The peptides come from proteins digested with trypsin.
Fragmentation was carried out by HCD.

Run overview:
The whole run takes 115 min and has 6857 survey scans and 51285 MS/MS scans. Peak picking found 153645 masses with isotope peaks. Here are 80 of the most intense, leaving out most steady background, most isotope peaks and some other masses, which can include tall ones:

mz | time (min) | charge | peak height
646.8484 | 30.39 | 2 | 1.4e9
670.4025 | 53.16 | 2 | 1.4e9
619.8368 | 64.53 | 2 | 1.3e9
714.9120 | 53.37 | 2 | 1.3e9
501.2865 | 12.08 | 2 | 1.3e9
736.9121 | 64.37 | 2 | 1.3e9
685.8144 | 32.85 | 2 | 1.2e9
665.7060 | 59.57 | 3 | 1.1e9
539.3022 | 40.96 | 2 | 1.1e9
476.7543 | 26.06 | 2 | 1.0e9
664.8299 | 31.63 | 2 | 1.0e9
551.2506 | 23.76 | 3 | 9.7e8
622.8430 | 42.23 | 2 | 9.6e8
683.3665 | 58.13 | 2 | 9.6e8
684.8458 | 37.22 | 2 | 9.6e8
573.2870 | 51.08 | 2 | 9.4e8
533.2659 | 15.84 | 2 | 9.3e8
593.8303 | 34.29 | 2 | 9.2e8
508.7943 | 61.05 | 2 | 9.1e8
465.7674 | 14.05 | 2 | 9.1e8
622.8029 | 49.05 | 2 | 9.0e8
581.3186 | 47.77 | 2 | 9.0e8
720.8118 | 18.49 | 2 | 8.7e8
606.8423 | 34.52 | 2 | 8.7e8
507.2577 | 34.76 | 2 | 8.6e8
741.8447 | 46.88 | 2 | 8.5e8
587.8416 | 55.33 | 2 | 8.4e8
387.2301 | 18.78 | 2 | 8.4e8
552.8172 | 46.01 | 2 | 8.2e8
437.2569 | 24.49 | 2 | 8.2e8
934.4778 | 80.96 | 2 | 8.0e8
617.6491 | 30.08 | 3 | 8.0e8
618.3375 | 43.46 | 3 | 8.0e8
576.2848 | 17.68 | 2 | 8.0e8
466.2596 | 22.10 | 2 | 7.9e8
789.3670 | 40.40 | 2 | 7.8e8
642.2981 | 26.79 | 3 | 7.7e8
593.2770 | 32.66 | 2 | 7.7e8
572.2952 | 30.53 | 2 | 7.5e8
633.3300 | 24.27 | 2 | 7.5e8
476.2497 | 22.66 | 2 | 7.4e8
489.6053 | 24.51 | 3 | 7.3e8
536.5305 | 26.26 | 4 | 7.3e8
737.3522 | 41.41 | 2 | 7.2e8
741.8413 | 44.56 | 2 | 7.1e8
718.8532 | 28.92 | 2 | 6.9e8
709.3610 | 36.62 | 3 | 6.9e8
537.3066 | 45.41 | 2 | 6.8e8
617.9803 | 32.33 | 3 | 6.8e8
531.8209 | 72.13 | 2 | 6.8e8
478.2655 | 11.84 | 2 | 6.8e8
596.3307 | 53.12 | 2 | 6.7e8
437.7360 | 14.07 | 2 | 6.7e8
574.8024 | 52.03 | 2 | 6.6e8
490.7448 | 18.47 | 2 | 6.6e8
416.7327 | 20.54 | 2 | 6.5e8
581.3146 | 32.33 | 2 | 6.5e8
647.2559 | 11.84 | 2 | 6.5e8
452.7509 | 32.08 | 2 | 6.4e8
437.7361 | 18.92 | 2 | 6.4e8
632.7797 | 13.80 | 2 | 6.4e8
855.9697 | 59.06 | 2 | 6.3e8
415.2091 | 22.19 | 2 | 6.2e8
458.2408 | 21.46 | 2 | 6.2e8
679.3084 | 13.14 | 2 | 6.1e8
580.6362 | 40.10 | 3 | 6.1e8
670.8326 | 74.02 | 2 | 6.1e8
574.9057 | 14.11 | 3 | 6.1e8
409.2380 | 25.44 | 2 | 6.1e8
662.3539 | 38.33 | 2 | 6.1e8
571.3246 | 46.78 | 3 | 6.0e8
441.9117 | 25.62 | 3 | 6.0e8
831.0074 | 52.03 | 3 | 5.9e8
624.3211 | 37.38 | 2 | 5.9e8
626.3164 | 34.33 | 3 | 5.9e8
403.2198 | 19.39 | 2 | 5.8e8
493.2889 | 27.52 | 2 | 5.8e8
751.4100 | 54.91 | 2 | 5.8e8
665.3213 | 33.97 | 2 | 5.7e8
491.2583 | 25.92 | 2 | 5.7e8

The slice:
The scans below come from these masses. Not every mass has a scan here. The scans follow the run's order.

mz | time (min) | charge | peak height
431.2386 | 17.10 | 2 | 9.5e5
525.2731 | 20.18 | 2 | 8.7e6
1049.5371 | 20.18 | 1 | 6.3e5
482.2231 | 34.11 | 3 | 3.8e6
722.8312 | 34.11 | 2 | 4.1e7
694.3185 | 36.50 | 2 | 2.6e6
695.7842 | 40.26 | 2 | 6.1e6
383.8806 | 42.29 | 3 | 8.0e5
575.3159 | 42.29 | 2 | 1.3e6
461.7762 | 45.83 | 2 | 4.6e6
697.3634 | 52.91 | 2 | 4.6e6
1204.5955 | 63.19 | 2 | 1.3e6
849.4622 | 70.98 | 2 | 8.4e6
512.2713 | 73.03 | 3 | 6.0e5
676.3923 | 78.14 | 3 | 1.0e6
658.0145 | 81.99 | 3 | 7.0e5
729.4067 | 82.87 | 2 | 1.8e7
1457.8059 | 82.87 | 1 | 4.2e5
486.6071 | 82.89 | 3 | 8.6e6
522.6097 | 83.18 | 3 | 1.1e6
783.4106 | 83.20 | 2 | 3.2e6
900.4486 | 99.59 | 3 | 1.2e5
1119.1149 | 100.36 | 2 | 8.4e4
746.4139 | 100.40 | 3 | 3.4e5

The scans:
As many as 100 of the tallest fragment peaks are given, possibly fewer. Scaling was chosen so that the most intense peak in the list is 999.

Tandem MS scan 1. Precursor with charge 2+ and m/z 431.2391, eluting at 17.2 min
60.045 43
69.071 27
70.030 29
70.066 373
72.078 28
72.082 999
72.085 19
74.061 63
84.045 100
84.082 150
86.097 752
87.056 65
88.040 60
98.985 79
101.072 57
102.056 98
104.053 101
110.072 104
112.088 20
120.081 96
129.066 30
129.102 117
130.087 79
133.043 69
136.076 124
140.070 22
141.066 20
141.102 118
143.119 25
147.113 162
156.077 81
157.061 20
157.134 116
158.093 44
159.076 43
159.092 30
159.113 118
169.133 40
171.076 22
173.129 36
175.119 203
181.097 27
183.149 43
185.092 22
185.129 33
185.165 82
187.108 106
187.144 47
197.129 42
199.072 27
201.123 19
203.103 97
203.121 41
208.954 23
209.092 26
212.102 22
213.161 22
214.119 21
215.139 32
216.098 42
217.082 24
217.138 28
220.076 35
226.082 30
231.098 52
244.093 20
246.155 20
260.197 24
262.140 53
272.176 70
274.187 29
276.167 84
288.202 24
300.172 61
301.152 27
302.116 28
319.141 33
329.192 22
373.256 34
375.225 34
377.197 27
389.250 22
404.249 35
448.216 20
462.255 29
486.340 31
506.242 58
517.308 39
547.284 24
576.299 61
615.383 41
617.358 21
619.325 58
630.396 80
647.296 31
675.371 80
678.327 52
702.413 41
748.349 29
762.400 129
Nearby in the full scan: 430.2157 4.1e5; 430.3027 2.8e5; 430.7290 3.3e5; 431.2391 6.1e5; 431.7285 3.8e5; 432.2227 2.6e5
Assignments:
147.113	y1+ +K
262.140	y2+ +D
375.225	y3+ +L
462.255	y4+ +S
576.299	y5+ +N
675.371	y6+ +V
762.400	y7+ +S
187.108	b2+ +VS
129.102	y1-H2O+
130.087	y1-NH3+
159.113	a2+
301.152	internal SVN
60.045	imm S
72.082	imm V
84.082	imm K-NH3
86.097	imm L/I
87.056	imm N
88.040	imm D
Best candidate: VSVNSLDK - confident

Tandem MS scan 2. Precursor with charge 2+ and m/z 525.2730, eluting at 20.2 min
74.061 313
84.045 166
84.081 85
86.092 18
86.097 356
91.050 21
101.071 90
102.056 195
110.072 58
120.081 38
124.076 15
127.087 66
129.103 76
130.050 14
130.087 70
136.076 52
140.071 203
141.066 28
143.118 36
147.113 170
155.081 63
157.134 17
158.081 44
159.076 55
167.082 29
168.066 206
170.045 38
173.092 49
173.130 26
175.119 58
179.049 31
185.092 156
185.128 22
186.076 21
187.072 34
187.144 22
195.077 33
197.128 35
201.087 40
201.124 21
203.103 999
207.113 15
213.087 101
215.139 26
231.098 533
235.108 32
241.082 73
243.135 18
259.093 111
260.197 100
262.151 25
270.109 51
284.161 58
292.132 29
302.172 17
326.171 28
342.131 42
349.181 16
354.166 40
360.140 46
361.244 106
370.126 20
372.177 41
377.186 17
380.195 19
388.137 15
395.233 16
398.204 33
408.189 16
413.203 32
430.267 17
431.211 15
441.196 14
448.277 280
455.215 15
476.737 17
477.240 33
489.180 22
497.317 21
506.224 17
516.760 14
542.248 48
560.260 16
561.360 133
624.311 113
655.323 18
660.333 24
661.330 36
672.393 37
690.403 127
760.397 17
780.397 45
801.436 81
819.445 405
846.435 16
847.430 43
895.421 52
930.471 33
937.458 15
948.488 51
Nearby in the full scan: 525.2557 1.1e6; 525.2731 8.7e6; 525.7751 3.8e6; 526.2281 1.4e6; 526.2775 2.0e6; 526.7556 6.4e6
Assignments:
147.113	y1+ +K
260.197	y2+ +L
361.244	y3+ +T
448.277	y4+ +S
561.360	y5+ +I
690.403	y6+ +E
819.445	y7+ +E
948.488	y8+ +E
231.098	b2+ +TE
360.140	b3+ +E
489.180	b4+ +E
129.103	y1-H2O+
130.087	y1-NH3+
430.267	y4-H2O+
672.393	y6-H2O+
801.436	y7-H2O+
930.471	y8-H2O+
213.087	b2-H2O+
342.131	b3-H2O+
74.061	a1+
203.103	a2+
516.760	precursor-NH3++
173.130	internal IS-CO
187.144	internal TL-CO
197.128	internal TL-H2O
201.124	internal IS
215.139	internal TL
241.082	internal EE-H2O
243.135	internal EI
259.093	internal EE
284.161	internal IST-H2O
302.172	internal IST
354.166	internal EEI-H2O
370.126	internal EEE-H2O
372.177	internal EEI
388.137	internal EEE
431.211	internal EIST
84.045	imm E-H2O
84.081	imm K-NH3
86.097	imm L/I
102.056	imm E
Best candidate: TEEEISTLK - confident

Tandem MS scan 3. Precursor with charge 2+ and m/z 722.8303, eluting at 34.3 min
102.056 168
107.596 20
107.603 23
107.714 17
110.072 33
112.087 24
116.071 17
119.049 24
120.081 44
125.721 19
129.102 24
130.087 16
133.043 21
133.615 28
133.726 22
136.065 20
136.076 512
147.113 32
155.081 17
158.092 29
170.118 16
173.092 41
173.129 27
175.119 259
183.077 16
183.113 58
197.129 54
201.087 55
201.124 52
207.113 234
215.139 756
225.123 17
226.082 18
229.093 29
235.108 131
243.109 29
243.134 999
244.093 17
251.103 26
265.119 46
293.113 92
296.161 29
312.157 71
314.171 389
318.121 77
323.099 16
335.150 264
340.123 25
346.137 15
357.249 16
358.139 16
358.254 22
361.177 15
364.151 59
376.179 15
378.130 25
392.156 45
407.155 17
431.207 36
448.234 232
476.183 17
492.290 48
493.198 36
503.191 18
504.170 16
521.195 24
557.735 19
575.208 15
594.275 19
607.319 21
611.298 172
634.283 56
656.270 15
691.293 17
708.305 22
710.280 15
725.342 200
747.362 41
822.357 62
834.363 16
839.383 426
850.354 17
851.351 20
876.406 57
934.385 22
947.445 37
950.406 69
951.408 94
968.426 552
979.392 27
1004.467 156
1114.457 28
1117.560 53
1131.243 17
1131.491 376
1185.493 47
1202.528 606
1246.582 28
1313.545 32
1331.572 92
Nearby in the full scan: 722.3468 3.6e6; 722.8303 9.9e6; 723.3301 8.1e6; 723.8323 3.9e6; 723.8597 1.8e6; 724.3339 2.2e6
Assignments:
175.119	y1+ +R
335.150	y2+ +C[+57.0215]
448.234	y3+ +I
611.298	y4+ +Y
725.342	y5+ +N
839.383	y6+ +N
968.426	y7+ +E
1131.491	y8+ +Y
1202.528	y9+ +A
1331.572	y10+ +E
243.134	b2+ +LE
314.171	b3+ +A
834.363	b7+
158.092	y1-NH3+
318.121	y2-NH3+
431.207	y3-NH3+
594.275	y4-NH3+
822.357	y6-NH3+
951.408	y7-NH3+
1114.457	y8-NH3+
557.735	y8-NH3++
1185.493	y9-NH3+
225.123	b2-H2O+
296.161	b3-H2O+
215.139	a2+
173.092	internal EA-CO
183.077	internal EA-H2O
201.087	internal EA
207.113	internal AY-CO
226.082	internal EN-H2O
229.093	internal NN
235.108	internal AY
244.093	internal EN
265.119	internal YE-CO
293.113	internal YE
340.123	internal ENN-H2O
346.137	internal EAY-H2O
358.139	internal ENN
364.151	internal EAY
392.156	internal NNY
407.155	internal YEN
102.056	imm E
112.087	imm R-NH3
133.043	imm C(cam)
136.076	imm Y
Best candidate: LEAYENNYIC[+57.0215]R - confident

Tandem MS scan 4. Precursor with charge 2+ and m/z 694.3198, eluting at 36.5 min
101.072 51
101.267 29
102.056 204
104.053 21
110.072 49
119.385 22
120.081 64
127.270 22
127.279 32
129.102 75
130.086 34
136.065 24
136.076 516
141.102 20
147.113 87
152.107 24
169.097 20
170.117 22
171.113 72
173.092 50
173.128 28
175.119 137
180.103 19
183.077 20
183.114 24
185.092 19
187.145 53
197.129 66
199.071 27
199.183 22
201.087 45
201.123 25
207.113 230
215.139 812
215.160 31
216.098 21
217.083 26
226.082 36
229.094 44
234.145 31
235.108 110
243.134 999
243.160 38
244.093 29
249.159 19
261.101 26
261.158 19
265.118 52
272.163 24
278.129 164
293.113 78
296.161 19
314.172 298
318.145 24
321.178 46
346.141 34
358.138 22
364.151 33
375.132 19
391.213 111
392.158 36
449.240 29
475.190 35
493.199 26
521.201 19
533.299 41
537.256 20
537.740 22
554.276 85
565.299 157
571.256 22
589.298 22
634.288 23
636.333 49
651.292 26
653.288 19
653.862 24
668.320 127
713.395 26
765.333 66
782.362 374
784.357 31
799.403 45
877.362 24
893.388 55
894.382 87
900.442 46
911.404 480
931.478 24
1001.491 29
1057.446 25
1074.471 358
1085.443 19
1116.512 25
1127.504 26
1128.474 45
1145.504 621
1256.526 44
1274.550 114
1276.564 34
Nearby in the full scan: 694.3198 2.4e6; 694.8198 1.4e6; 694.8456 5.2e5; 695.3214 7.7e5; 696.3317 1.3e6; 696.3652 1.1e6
Compared with scan 3, the neutral mass is about 57.02 Da lighter. The peaks in common include that scan's b2+, b3+ and y1+. Moved by the same mass: that scan's y2+ to 278.129, y3+ to 391.213, y4+ to 554.276, y5+ to 668.320, y6+ to 782.362.
Assignments:
175.119	y1+ +R
278.129	y2+ +C
391.213	y3+ +I
554.276	y4+ +Y
668.320	y5+ +N
782.362	y6+ +N
911.404	y7+ +E
1074.471	y8+ +Y
537.740	y8++
1145.504	y9+ +A
1274.550	y10+ +E
243.134	b2+ +LE
314.172	b3+ +A
261.101	y2-NH3+
537.256	y4-NH3+
651.292	y5-NH3+
765.333	y6-NH3+
893.388	y7-H2O+
894.382	y7-NH3+
1057.446	y8-NH3+
1127.504	y9-H2O+
1128.474	y9-NH3+
296.161	b3-H2O+
215.139	a2+
173.092	internal EA-CO
183.077	internal EA-H2O
201.087	internal EA
207.113	internal AY-CO
216.098	internal EN-CO
226.082	internal EN-H2O
229.094	internal NN
235.108	internal AY
244.093	internal EN
265.118	internal YE-CO
293.113	internal YE
346.141	internal EAY-H2O
358.138	internal ENN
364.151	internal EAY
392.158	internal NNY
521.201	internal YENN
102.056	imm E
136.076	imm Y
Best candidate: LEAYENNYICR - confident

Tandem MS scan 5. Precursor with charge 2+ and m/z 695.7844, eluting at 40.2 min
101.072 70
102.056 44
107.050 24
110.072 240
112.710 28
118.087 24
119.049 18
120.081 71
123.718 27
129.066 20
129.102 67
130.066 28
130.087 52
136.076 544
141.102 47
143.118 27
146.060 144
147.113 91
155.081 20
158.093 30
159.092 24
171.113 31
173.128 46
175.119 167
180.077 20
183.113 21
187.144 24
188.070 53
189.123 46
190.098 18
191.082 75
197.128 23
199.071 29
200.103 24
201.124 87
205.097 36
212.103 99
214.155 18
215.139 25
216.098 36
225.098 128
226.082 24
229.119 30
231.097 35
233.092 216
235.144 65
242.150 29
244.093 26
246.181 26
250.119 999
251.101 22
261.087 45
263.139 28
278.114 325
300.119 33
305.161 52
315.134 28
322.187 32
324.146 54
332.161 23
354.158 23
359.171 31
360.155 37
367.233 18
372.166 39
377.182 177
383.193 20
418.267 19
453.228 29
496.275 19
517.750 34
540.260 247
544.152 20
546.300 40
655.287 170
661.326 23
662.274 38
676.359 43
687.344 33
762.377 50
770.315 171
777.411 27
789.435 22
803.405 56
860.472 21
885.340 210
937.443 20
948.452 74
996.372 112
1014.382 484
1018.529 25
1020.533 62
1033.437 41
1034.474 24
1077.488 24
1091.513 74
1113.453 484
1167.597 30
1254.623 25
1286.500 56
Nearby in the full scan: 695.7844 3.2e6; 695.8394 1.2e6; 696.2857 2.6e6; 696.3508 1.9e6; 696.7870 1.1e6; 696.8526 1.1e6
Assignments:
175.119	y1+ +R
322.187	y2+ +F
453.228	y3+ +M
540.260	y4+ +S
655.287	y5+ +D
770.315	y6+ +D
885.340	y7+ +D
1014.382	y8+ +E
1113.453	y9+ +V
278.114	b2+ +NY
377.182	b3+ +V
158.093	y1-NH3+
305.161	y2-NH3+
996.372	y8-H2O+
261.087	b2-NH3+
359.171	b3-H2O+
360.155	b3-NH3+
250.119	a2+
201.124	internal VE-CO
229.119	internal VE
235.144	internal YV-CO
263.139	internal YV
102.056	imm E
120.081	imm F
136.076	imm Y
Best candidate: NYVEDDDSMFR - confident
Likely co-fragmented peptide: LWGPC[+57.0215]TGTETIR (2+, m/z 695.84): y6+ 676.359, y7+ 777.411, y8+ 937.443, y10+ 1091.513

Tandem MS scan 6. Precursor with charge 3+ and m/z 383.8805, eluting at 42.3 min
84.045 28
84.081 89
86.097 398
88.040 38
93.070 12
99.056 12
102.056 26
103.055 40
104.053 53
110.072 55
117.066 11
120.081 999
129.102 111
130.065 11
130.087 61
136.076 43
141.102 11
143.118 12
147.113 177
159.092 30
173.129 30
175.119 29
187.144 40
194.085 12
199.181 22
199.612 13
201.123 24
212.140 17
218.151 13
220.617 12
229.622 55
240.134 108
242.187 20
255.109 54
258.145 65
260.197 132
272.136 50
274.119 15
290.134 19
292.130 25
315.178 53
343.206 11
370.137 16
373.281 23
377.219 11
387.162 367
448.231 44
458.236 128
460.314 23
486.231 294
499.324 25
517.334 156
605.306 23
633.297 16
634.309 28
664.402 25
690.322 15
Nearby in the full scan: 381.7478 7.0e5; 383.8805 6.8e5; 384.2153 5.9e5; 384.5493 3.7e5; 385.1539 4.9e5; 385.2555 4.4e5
Assignments:
147.113	y1+ +K
260.197	y2+ +I
373.281	y3+ +I
187.144	y3++
460.314	y4+ +S
517.334	y5+ +G
664.402	y6+ +F
272.136	b2+ +DR
387.162	b3+ +D
194.085	b3++
486.231	b4+ +V
633.297	b5+ +F
690.322	b6+ +G
129.102	y1-H2O+
130.087	y1-NH3+
242.187	y2-H2O+
499.324	y5-H2O+
255.109	b2-NH3+
370.137	b3-NH3+
88.040	a1+
458.236	a4+
605.306	a5+
173.129	internal SI-CO
201.123	internal SI
240.134	internal GSI-H2O
258.145	internal GSI
274.119	internal FGS-H2O
292.130	internal FGS
84.081	imm K-NH3
86.097	imm L/I
120.081	imm F
Best candidate: DRDVFGSIIK - confident

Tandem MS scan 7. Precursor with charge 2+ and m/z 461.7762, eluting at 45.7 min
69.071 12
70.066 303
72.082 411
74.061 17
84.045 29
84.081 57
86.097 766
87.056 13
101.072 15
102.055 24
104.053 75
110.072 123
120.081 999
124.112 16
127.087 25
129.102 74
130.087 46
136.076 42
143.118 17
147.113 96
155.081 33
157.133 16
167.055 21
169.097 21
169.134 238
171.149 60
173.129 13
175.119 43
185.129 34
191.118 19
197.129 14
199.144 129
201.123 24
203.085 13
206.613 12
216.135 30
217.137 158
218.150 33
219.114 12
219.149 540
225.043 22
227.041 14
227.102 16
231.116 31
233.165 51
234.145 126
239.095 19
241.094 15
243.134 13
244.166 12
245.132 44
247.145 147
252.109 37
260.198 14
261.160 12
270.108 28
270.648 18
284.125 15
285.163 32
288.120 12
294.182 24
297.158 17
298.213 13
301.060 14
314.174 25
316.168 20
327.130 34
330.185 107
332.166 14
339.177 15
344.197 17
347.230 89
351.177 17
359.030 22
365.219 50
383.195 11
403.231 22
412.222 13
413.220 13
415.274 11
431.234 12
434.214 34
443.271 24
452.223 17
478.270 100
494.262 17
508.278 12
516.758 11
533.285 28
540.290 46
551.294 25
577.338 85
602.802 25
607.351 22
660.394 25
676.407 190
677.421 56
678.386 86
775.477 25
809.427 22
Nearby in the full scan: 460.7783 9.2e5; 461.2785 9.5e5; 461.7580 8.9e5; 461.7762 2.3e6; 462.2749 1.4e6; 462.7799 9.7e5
Assignments:
147.113	y1+ +K
234.145	y2+ +S
347.230	y3+ +L
478.270	y4+ +M
577.338	y5+ +V
676.407	y6+ +V
775.477	y7+ +V
247.145	b2+ +FV
129.102	y1-H2O+
130.087	y1-NH3+
216.135	y2-H2O+
219.149	a2+
171.149	internal VV-CO
173.129	internal LS-CO
199.144	internal VV
201.123	internal LS
217.137	internal ML-CO
231.116	internal VM
245.132	internal ML
298.213	internal VVV
330.185	internal VVM
332.166	internal MLS
431.234	internal VMLS
443.271	internal VVML
72.082	imm V
84.081	imm K-NH3
86.097	imm L/I
104.053	imm M
120.081	imm F
Best candidate: FVVVMLSK - confident

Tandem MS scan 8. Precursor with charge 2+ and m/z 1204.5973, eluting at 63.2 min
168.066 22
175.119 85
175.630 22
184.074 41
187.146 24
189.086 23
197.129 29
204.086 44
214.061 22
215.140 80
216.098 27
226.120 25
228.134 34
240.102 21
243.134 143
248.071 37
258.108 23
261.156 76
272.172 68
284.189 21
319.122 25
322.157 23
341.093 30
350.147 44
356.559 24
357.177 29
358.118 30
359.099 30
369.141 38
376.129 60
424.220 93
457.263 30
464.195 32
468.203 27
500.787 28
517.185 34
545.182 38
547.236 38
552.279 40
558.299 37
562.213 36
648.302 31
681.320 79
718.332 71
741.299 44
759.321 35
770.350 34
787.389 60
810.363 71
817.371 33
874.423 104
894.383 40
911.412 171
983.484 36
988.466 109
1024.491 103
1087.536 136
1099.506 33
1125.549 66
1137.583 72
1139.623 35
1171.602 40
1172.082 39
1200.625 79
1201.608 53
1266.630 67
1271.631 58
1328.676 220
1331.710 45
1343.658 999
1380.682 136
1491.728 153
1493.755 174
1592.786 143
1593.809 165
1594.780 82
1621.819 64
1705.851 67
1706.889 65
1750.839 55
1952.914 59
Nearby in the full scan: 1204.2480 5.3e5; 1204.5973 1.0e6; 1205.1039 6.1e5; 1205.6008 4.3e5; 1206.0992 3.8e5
Assignments:
261.156	y2+ +NK
424.220	y3+ +Y
552.279	y4+ +Q
681.320	y5+ +E
810.363	y6+ +E
911.412	y7+ +T
1024.491	y8+ +L
1137.583	y9+ +L
1266.630	y10+ +E
1380.682	y11+ +N
1493.755	y12+ +L
1621.819	y13+ +Q
1750.839	y14+ +E
243.134	b2+ +LE
457.263	b4+ +IT
787.389	b7+ +SNE
1271.631	b11+
894.383	y7-NH3+
770.350	b7-NH3+
1125.549	b10-NH3+
215.140	a2+
357.177	internal LNE
Best candidate: LEITSNEQLNELLTEEQYNK - confident

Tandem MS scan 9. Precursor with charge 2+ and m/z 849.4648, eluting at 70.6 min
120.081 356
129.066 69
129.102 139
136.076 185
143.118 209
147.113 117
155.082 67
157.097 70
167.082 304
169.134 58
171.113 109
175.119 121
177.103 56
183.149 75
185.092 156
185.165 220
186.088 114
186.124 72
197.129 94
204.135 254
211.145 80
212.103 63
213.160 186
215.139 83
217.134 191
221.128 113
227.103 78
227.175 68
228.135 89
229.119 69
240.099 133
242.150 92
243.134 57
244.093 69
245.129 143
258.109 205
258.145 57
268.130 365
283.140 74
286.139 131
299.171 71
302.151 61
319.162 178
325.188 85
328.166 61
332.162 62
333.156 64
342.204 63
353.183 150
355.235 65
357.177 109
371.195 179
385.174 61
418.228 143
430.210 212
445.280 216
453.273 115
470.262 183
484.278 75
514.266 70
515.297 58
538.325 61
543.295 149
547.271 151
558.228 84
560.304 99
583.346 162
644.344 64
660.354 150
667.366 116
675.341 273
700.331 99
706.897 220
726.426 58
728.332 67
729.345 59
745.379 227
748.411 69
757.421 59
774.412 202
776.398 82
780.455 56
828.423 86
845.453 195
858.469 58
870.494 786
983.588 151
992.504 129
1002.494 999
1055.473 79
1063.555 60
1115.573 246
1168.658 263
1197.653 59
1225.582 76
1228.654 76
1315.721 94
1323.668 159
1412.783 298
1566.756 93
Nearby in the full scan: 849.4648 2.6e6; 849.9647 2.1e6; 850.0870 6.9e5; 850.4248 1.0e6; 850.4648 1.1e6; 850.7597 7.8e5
Assignments:
147.113	y1+ +K
204.135	y2+ +G
319.162	y3+ +D
418.228	y4+ +V
547.271	y5+ +E
660.354	y6+ +L
870.494	y8+ +PL
983.588	y9+ +L
1168.658	y11+ +GQ
1315.721	y12+ +F
1412.783	y13+ +P
706.897	y13++
757.421	y14++ +T
185.092	b2+ +PS
286.139	b3+ +T
828.423	b8+
129.102	y1-H2O+
186.124	y2-H2O+
748.411	y14-H2O++
167.082	b2-H2O+
268.130	b3-H2O+
157.097	a2+
258.145	a3+
299.171	internal GQL
302.151	internal PFG
333.156	internal FGQ
342.204	internal LEV
430.210	internal PFGQ
453.273	internal PLLE
543.295	internal PFGQL
667.366	internal PLLEVD
120.081	imm F
Best candidate: PSTPFGQLPLLEVDGK - confident

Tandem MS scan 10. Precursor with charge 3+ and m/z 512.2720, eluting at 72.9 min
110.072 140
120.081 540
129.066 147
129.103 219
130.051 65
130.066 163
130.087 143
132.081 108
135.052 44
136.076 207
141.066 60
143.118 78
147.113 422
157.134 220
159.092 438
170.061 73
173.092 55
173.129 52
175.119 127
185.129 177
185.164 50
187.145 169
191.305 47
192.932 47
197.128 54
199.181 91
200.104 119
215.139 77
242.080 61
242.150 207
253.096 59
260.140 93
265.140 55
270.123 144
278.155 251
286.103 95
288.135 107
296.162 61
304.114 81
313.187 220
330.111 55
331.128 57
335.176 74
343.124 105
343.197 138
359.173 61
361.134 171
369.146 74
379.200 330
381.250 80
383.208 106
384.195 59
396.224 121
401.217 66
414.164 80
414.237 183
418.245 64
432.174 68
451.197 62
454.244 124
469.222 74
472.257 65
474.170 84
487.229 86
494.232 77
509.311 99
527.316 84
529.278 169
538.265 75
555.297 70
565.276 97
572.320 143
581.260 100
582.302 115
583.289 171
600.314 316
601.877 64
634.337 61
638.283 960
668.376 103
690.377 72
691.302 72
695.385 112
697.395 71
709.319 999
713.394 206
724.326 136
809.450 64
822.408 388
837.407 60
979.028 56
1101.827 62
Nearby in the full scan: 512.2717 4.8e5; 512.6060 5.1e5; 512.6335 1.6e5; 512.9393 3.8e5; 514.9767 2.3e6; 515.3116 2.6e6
Assignments:
147.113	y1+ +K
278.155	y2+ +M
379.200	y3+ +T
494.232	y4+ +D
581.260	y5+ +S
638.283	y6+ +G
709.319	y7+ +A
822.408	y8+ +L
288.135	b2+ +WT
401.217	b3+ +L
529.278	b4+ +Q
600.314	b5+ +A
713.394	b6+ +L
129.103	y1-H2O+
130.087	y1-NH3+
691.302	y7-H2O+
270.123	b2-H2O+
383.208	b3-H2O+
582.302	b5-H2O+
583.289	b5-NH3+
695.385	b6-H2O+
809.450	b7-NH3+
260.140	a2+
572.320	a5+
129.066	internal AG
157.134	internal AL-CO
185.129	internal AL
187.145	internal TL-CO
197.128	internal TL-H2O
200.104	internal QA
215.139	internal TL
242.150	internal LQ
286.103	internal SDT-H2O
304.114	internal SDT
313.187	internal LQA
331.128	internal AGSD
343.197	internal TLQ
361.134	internal GSDT
414.237	internal TLQA
159.092	imm W
Best candidate: WTLQALLAGSDTMK - confident

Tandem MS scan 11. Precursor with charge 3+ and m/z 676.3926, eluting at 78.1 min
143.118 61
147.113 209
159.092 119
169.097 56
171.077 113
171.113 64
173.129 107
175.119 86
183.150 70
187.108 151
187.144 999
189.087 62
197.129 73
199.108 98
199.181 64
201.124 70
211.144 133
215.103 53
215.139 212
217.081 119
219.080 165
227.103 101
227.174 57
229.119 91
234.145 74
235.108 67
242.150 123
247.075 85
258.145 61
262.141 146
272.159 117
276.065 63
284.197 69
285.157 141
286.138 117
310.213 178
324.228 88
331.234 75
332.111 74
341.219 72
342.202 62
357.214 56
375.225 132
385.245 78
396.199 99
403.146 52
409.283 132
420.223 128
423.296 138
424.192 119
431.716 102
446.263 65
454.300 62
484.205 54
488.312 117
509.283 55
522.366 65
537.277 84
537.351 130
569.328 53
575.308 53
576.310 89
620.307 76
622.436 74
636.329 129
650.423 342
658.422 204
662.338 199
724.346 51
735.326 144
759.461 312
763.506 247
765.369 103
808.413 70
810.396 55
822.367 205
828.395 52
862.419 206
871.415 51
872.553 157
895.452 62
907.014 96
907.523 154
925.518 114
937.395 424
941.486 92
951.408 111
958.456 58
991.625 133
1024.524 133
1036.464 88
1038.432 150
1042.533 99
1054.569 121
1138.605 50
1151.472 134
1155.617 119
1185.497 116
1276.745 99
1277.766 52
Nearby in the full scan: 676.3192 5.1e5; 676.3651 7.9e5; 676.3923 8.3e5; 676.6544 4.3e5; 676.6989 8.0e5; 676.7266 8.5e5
Assignments:
147.113	y1+ +K
262.141	y2+ +D
375.225	y3+ +L
488.312	y4+ +L
759.461	y7+ +TGL
872.553	y8+ +L
1276.745	y12+
907.014	y17++
215.139	b2+ +TI
1042.533	b10+
1155.617	b11+ +L
357.214	y3-H2O+
197.129	b2-H2O+
1024.524	b10-H2O+
187.144	a2+
258.145	internal LGS
272.159	internal LTG
284.197	internal GLL
342.202	internal LLD
385.245	internal LLTG
424.192	internal ATNH
907.523	y17++ isotope
Best candidate: TIATNHLGSFLLTGLLLDK - confident
Likely co-fragmented peptide: LPIVVGALLDVDC[+57.0215]SEDAIK (3+, m/z 676.36): b2+ 211.144, b3+ 324.228, y3+ 331.234, b4+ 423.296, y4+ 446.263, b5+ 522.366, y5+ 575.308, b7+ 650.423, y6+ 662.338, b8+ 763.506, y7+ 822.367, y8+ 937.395, b10+ 991.625, y9+ 1036.464

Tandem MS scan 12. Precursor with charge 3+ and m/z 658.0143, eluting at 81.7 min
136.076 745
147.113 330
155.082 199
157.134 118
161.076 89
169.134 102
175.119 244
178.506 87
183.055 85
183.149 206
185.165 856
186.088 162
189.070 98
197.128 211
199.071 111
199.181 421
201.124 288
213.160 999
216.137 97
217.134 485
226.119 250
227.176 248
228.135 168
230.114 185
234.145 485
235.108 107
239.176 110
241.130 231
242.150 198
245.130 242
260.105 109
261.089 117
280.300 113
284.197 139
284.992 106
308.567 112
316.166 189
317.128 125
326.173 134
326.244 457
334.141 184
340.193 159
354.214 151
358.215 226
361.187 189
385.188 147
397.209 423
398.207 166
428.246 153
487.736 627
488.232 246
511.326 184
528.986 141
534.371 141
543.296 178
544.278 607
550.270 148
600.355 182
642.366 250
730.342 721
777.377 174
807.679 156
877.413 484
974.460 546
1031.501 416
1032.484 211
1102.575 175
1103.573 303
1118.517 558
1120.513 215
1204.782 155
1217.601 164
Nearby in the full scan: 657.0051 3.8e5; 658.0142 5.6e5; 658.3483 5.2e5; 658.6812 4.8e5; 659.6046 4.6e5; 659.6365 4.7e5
Assignments:
147.113	y1+ +K
234.145	y2+ +S
397.209	y3+ +Y
544.278	y4+ +F
730.342	y6+ +AD
877.413	y7+ +F
974.460	y8+ +P
487.736	y8++
1118.517	y10+ +SG
213.160	b2+ +VL
326.244	b3+ +L
216.137	y2-H2O+
185.165	a2+
155.082	internal GP
161.076	internal GM-CO
186.088	internal GAG
189.070	internal GM
199.181	internal LL-CO
217.134	internal PF-CO
227.176	internal LL
242.150	internal LGA
245.130	internal PF
260.105	internal AGM
284.197	internal LLG
316.166	internal PFA
317.128	internal GAGM
334.141	internal FAD
136.076	imm Y
Best candidate: VLLLGAGMVSGPFADFYSK - confident

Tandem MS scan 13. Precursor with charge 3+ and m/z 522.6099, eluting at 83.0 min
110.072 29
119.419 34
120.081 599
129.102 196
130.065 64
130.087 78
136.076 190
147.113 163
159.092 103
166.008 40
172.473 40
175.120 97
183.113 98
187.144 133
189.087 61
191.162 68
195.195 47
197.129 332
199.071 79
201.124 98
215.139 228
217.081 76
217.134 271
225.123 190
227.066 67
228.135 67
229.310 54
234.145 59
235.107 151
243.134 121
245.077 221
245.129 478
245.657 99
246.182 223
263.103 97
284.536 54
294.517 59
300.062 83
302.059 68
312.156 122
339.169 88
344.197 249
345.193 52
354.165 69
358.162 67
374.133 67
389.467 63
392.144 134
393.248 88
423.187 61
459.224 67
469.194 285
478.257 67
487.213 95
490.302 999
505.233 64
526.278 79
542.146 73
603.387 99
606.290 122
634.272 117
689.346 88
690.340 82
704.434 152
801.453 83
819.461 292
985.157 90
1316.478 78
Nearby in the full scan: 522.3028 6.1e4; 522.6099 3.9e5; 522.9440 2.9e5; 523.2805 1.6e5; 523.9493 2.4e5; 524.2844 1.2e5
Assignments:
147.113	y1+ +K
246.182	y2+ +V
393.248	y3+ +F
197.129	y3++
490.302	y4+ +P
245.657	y4++
603.387	y5+ +L
704.434	y6+ +T
819.461	y7+ +D
243.134	b2+ +EL
634.272	b5+ +EDF
129.102	y1-H2O+
130.087	y1-NH3+
801.453	y7-H2O+
225.123	b2-H2O+
354.165	b3-H2O+
469.194	b4-H2O+
215.139	a2+
189.087	internal DT-CO
199.071	internal DT-H2O
217.081	internal DT
217.134	internal PF-CO
227.066	internal ED-H2O
235.107	internal DF-CO
245.077	internal ED
245.129	internal PF
263.103	internal DF
344.197	internal PFV
358.162	internal LED
374.133	internal EDF-H2O
392.144	internal EDF
505.233	internal LEDF
120.081	imm F
Best candidate: ELEDFIDTLPFVK - confident

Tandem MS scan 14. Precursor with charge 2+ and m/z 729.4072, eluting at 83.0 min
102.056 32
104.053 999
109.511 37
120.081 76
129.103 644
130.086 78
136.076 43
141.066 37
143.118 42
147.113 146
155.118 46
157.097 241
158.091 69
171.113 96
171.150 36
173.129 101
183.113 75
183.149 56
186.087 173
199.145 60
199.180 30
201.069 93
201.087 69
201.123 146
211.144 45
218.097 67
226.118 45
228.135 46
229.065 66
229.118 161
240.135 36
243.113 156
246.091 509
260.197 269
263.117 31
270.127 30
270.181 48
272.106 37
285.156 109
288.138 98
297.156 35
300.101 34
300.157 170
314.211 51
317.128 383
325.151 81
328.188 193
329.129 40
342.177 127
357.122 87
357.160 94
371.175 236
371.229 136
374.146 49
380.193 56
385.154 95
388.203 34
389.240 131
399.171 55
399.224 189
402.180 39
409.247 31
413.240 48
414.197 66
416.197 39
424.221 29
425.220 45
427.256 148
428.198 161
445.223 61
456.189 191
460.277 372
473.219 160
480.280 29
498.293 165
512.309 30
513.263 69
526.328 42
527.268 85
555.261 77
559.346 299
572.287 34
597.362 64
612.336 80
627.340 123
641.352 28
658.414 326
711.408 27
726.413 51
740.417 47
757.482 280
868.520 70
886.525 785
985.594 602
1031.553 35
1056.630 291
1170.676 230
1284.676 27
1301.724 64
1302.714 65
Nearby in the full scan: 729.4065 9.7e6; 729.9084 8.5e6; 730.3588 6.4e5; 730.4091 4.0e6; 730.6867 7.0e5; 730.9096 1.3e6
Assignments:
147.113	y1+ +K
260.197	y2+ +L
389.240	y3+ +E
460.277	y4+ +A
559.346	y5+ +V
658.414	y6+ +V
757.482	y7+ +V
886.525	y8+ +E
985.594	y9+ +V
1056.630	y10+ +A
1170.676	y11+ +N
1301.724	y12+ +M
157.097	b2+ +GV
288.138	b3+ +M
402.180	b4+ +N
473.219	b5+ +A
572.287	b6+ +V
130.086	y1-NH3+
371.229	y3-H2O+
868.520	y8-H2O+
270.127	b3-H2O+
385.154	b4-NH3+
456.189	b5-NH3+
555.261	b6-NH3+
129.103	a2+
445.223	a5+
143.118	internal AV-CO
158.091	internal NA-CO
171.113	internal AV
171.150	internal VV-CO
186.087	internal NA
199.145	internal VV
201.087	internal AE
201.123	internal VE-CO
218.097	internal MN-CO
229.118	internal VE
246.091	internal MN
270.181	internal VVA
285.156	internal NAV
300.157	internal AVE
317.128	internal MNA
328.188	internal VEV
399.224	internal AVEV
413.240	internal VAEL
414.197	internal NAVE
416.197	internal VMNA
427.256	internal VEVV
102.056	imm E
104.053	imm M
Best candidate: GVMNAVEVVVAELK - confident

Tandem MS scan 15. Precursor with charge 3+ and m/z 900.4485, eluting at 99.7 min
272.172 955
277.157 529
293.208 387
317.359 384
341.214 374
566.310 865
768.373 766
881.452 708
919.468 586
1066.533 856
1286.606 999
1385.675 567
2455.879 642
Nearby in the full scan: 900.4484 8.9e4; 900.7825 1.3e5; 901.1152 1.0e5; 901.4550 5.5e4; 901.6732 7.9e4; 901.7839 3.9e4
Assignments:
272.172	y2+ +PR
566.310	y4+ +FF
768.373	y6+ +SD
881.452	y7+ +L
1066.533	y9+ +NA
1286.606	y11+ +GY
1385.675	y12+ +V
277.157	b2+ +YL
919.468	b8-NH3+
Best candidate: YLLNFGEVSQYVGYNALSDFFPR - probable

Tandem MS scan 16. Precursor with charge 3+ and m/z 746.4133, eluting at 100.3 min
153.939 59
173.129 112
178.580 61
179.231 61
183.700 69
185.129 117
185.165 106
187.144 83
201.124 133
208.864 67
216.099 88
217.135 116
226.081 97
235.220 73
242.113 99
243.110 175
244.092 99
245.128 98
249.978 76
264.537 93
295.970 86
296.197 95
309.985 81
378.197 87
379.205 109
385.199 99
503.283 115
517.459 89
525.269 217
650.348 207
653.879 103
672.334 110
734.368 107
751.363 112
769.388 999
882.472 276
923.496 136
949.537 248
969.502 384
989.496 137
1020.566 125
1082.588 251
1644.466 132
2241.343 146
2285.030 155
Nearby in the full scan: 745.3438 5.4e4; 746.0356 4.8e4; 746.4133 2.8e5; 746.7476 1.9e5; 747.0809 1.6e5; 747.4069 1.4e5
Assignments:
378.197	y4+
525.269	y5+ +F
672.334	y6+ +F
769.388	y7+ +P
385.199	y7++
882.472	y8+ +L
969.502	y9+ +S
1082.588	y10+ +I
923.496	b10-H2O+
173.129	internal SI-CO
201.124	internal SI
217.135	internal PF-CO
243.110	internal NQ
245.128	internal PF
Best candidate: GVNQTASILGTLISLPFFGSSK - probable

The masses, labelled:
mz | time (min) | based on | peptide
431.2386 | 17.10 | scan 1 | VSVNSLDK
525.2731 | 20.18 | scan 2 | TEEEISTLK
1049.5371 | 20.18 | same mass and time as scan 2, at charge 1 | TEEEISTLK
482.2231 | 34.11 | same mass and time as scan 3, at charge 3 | LEAYENNYIC[+57.0215]R
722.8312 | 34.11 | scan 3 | LEAYENNYIC[+57.0215]R
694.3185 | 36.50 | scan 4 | LEAYENNYICR
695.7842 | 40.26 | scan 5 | NYVEDDDSMFR
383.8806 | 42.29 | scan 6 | DRDVFGSIIK
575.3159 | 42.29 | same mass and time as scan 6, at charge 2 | DRDVFGSIIK
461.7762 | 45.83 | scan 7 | FVVVMLSK
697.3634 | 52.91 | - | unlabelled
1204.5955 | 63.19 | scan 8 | LEITSNEQLNELLTEEQYNK
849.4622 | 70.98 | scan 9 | PSTPFGQLPLLEVDGK
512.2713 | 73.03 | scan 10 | WTLQALLAGSDTMK
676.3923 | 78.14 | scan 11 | TIATNHLGSFLLTGLLLDK
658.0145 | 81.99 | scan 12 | VLLLGAGMVSGPFADFYSK
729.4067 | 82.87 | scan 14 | GVMNAVEVVVAELK
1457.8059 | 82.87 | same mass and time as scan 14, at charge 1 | GVMNAVEVVVAELK
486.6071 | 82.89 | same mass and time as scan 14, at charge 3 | GVMNAVEVVVAELK
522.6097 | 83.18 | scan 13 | ELEDFIDTLPFVK
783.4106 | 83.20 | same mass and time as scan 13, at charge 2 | ELEDFIDTLPFVK
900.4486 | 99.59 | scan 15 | YLLNFGEVSQYVGYNALSDFFPR
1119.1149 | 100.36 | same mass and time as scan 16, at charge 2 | GVNQTASILGTLISLPFFGSSK
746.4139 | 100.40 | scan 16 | GVNQTASILGTLISLPFFGSSK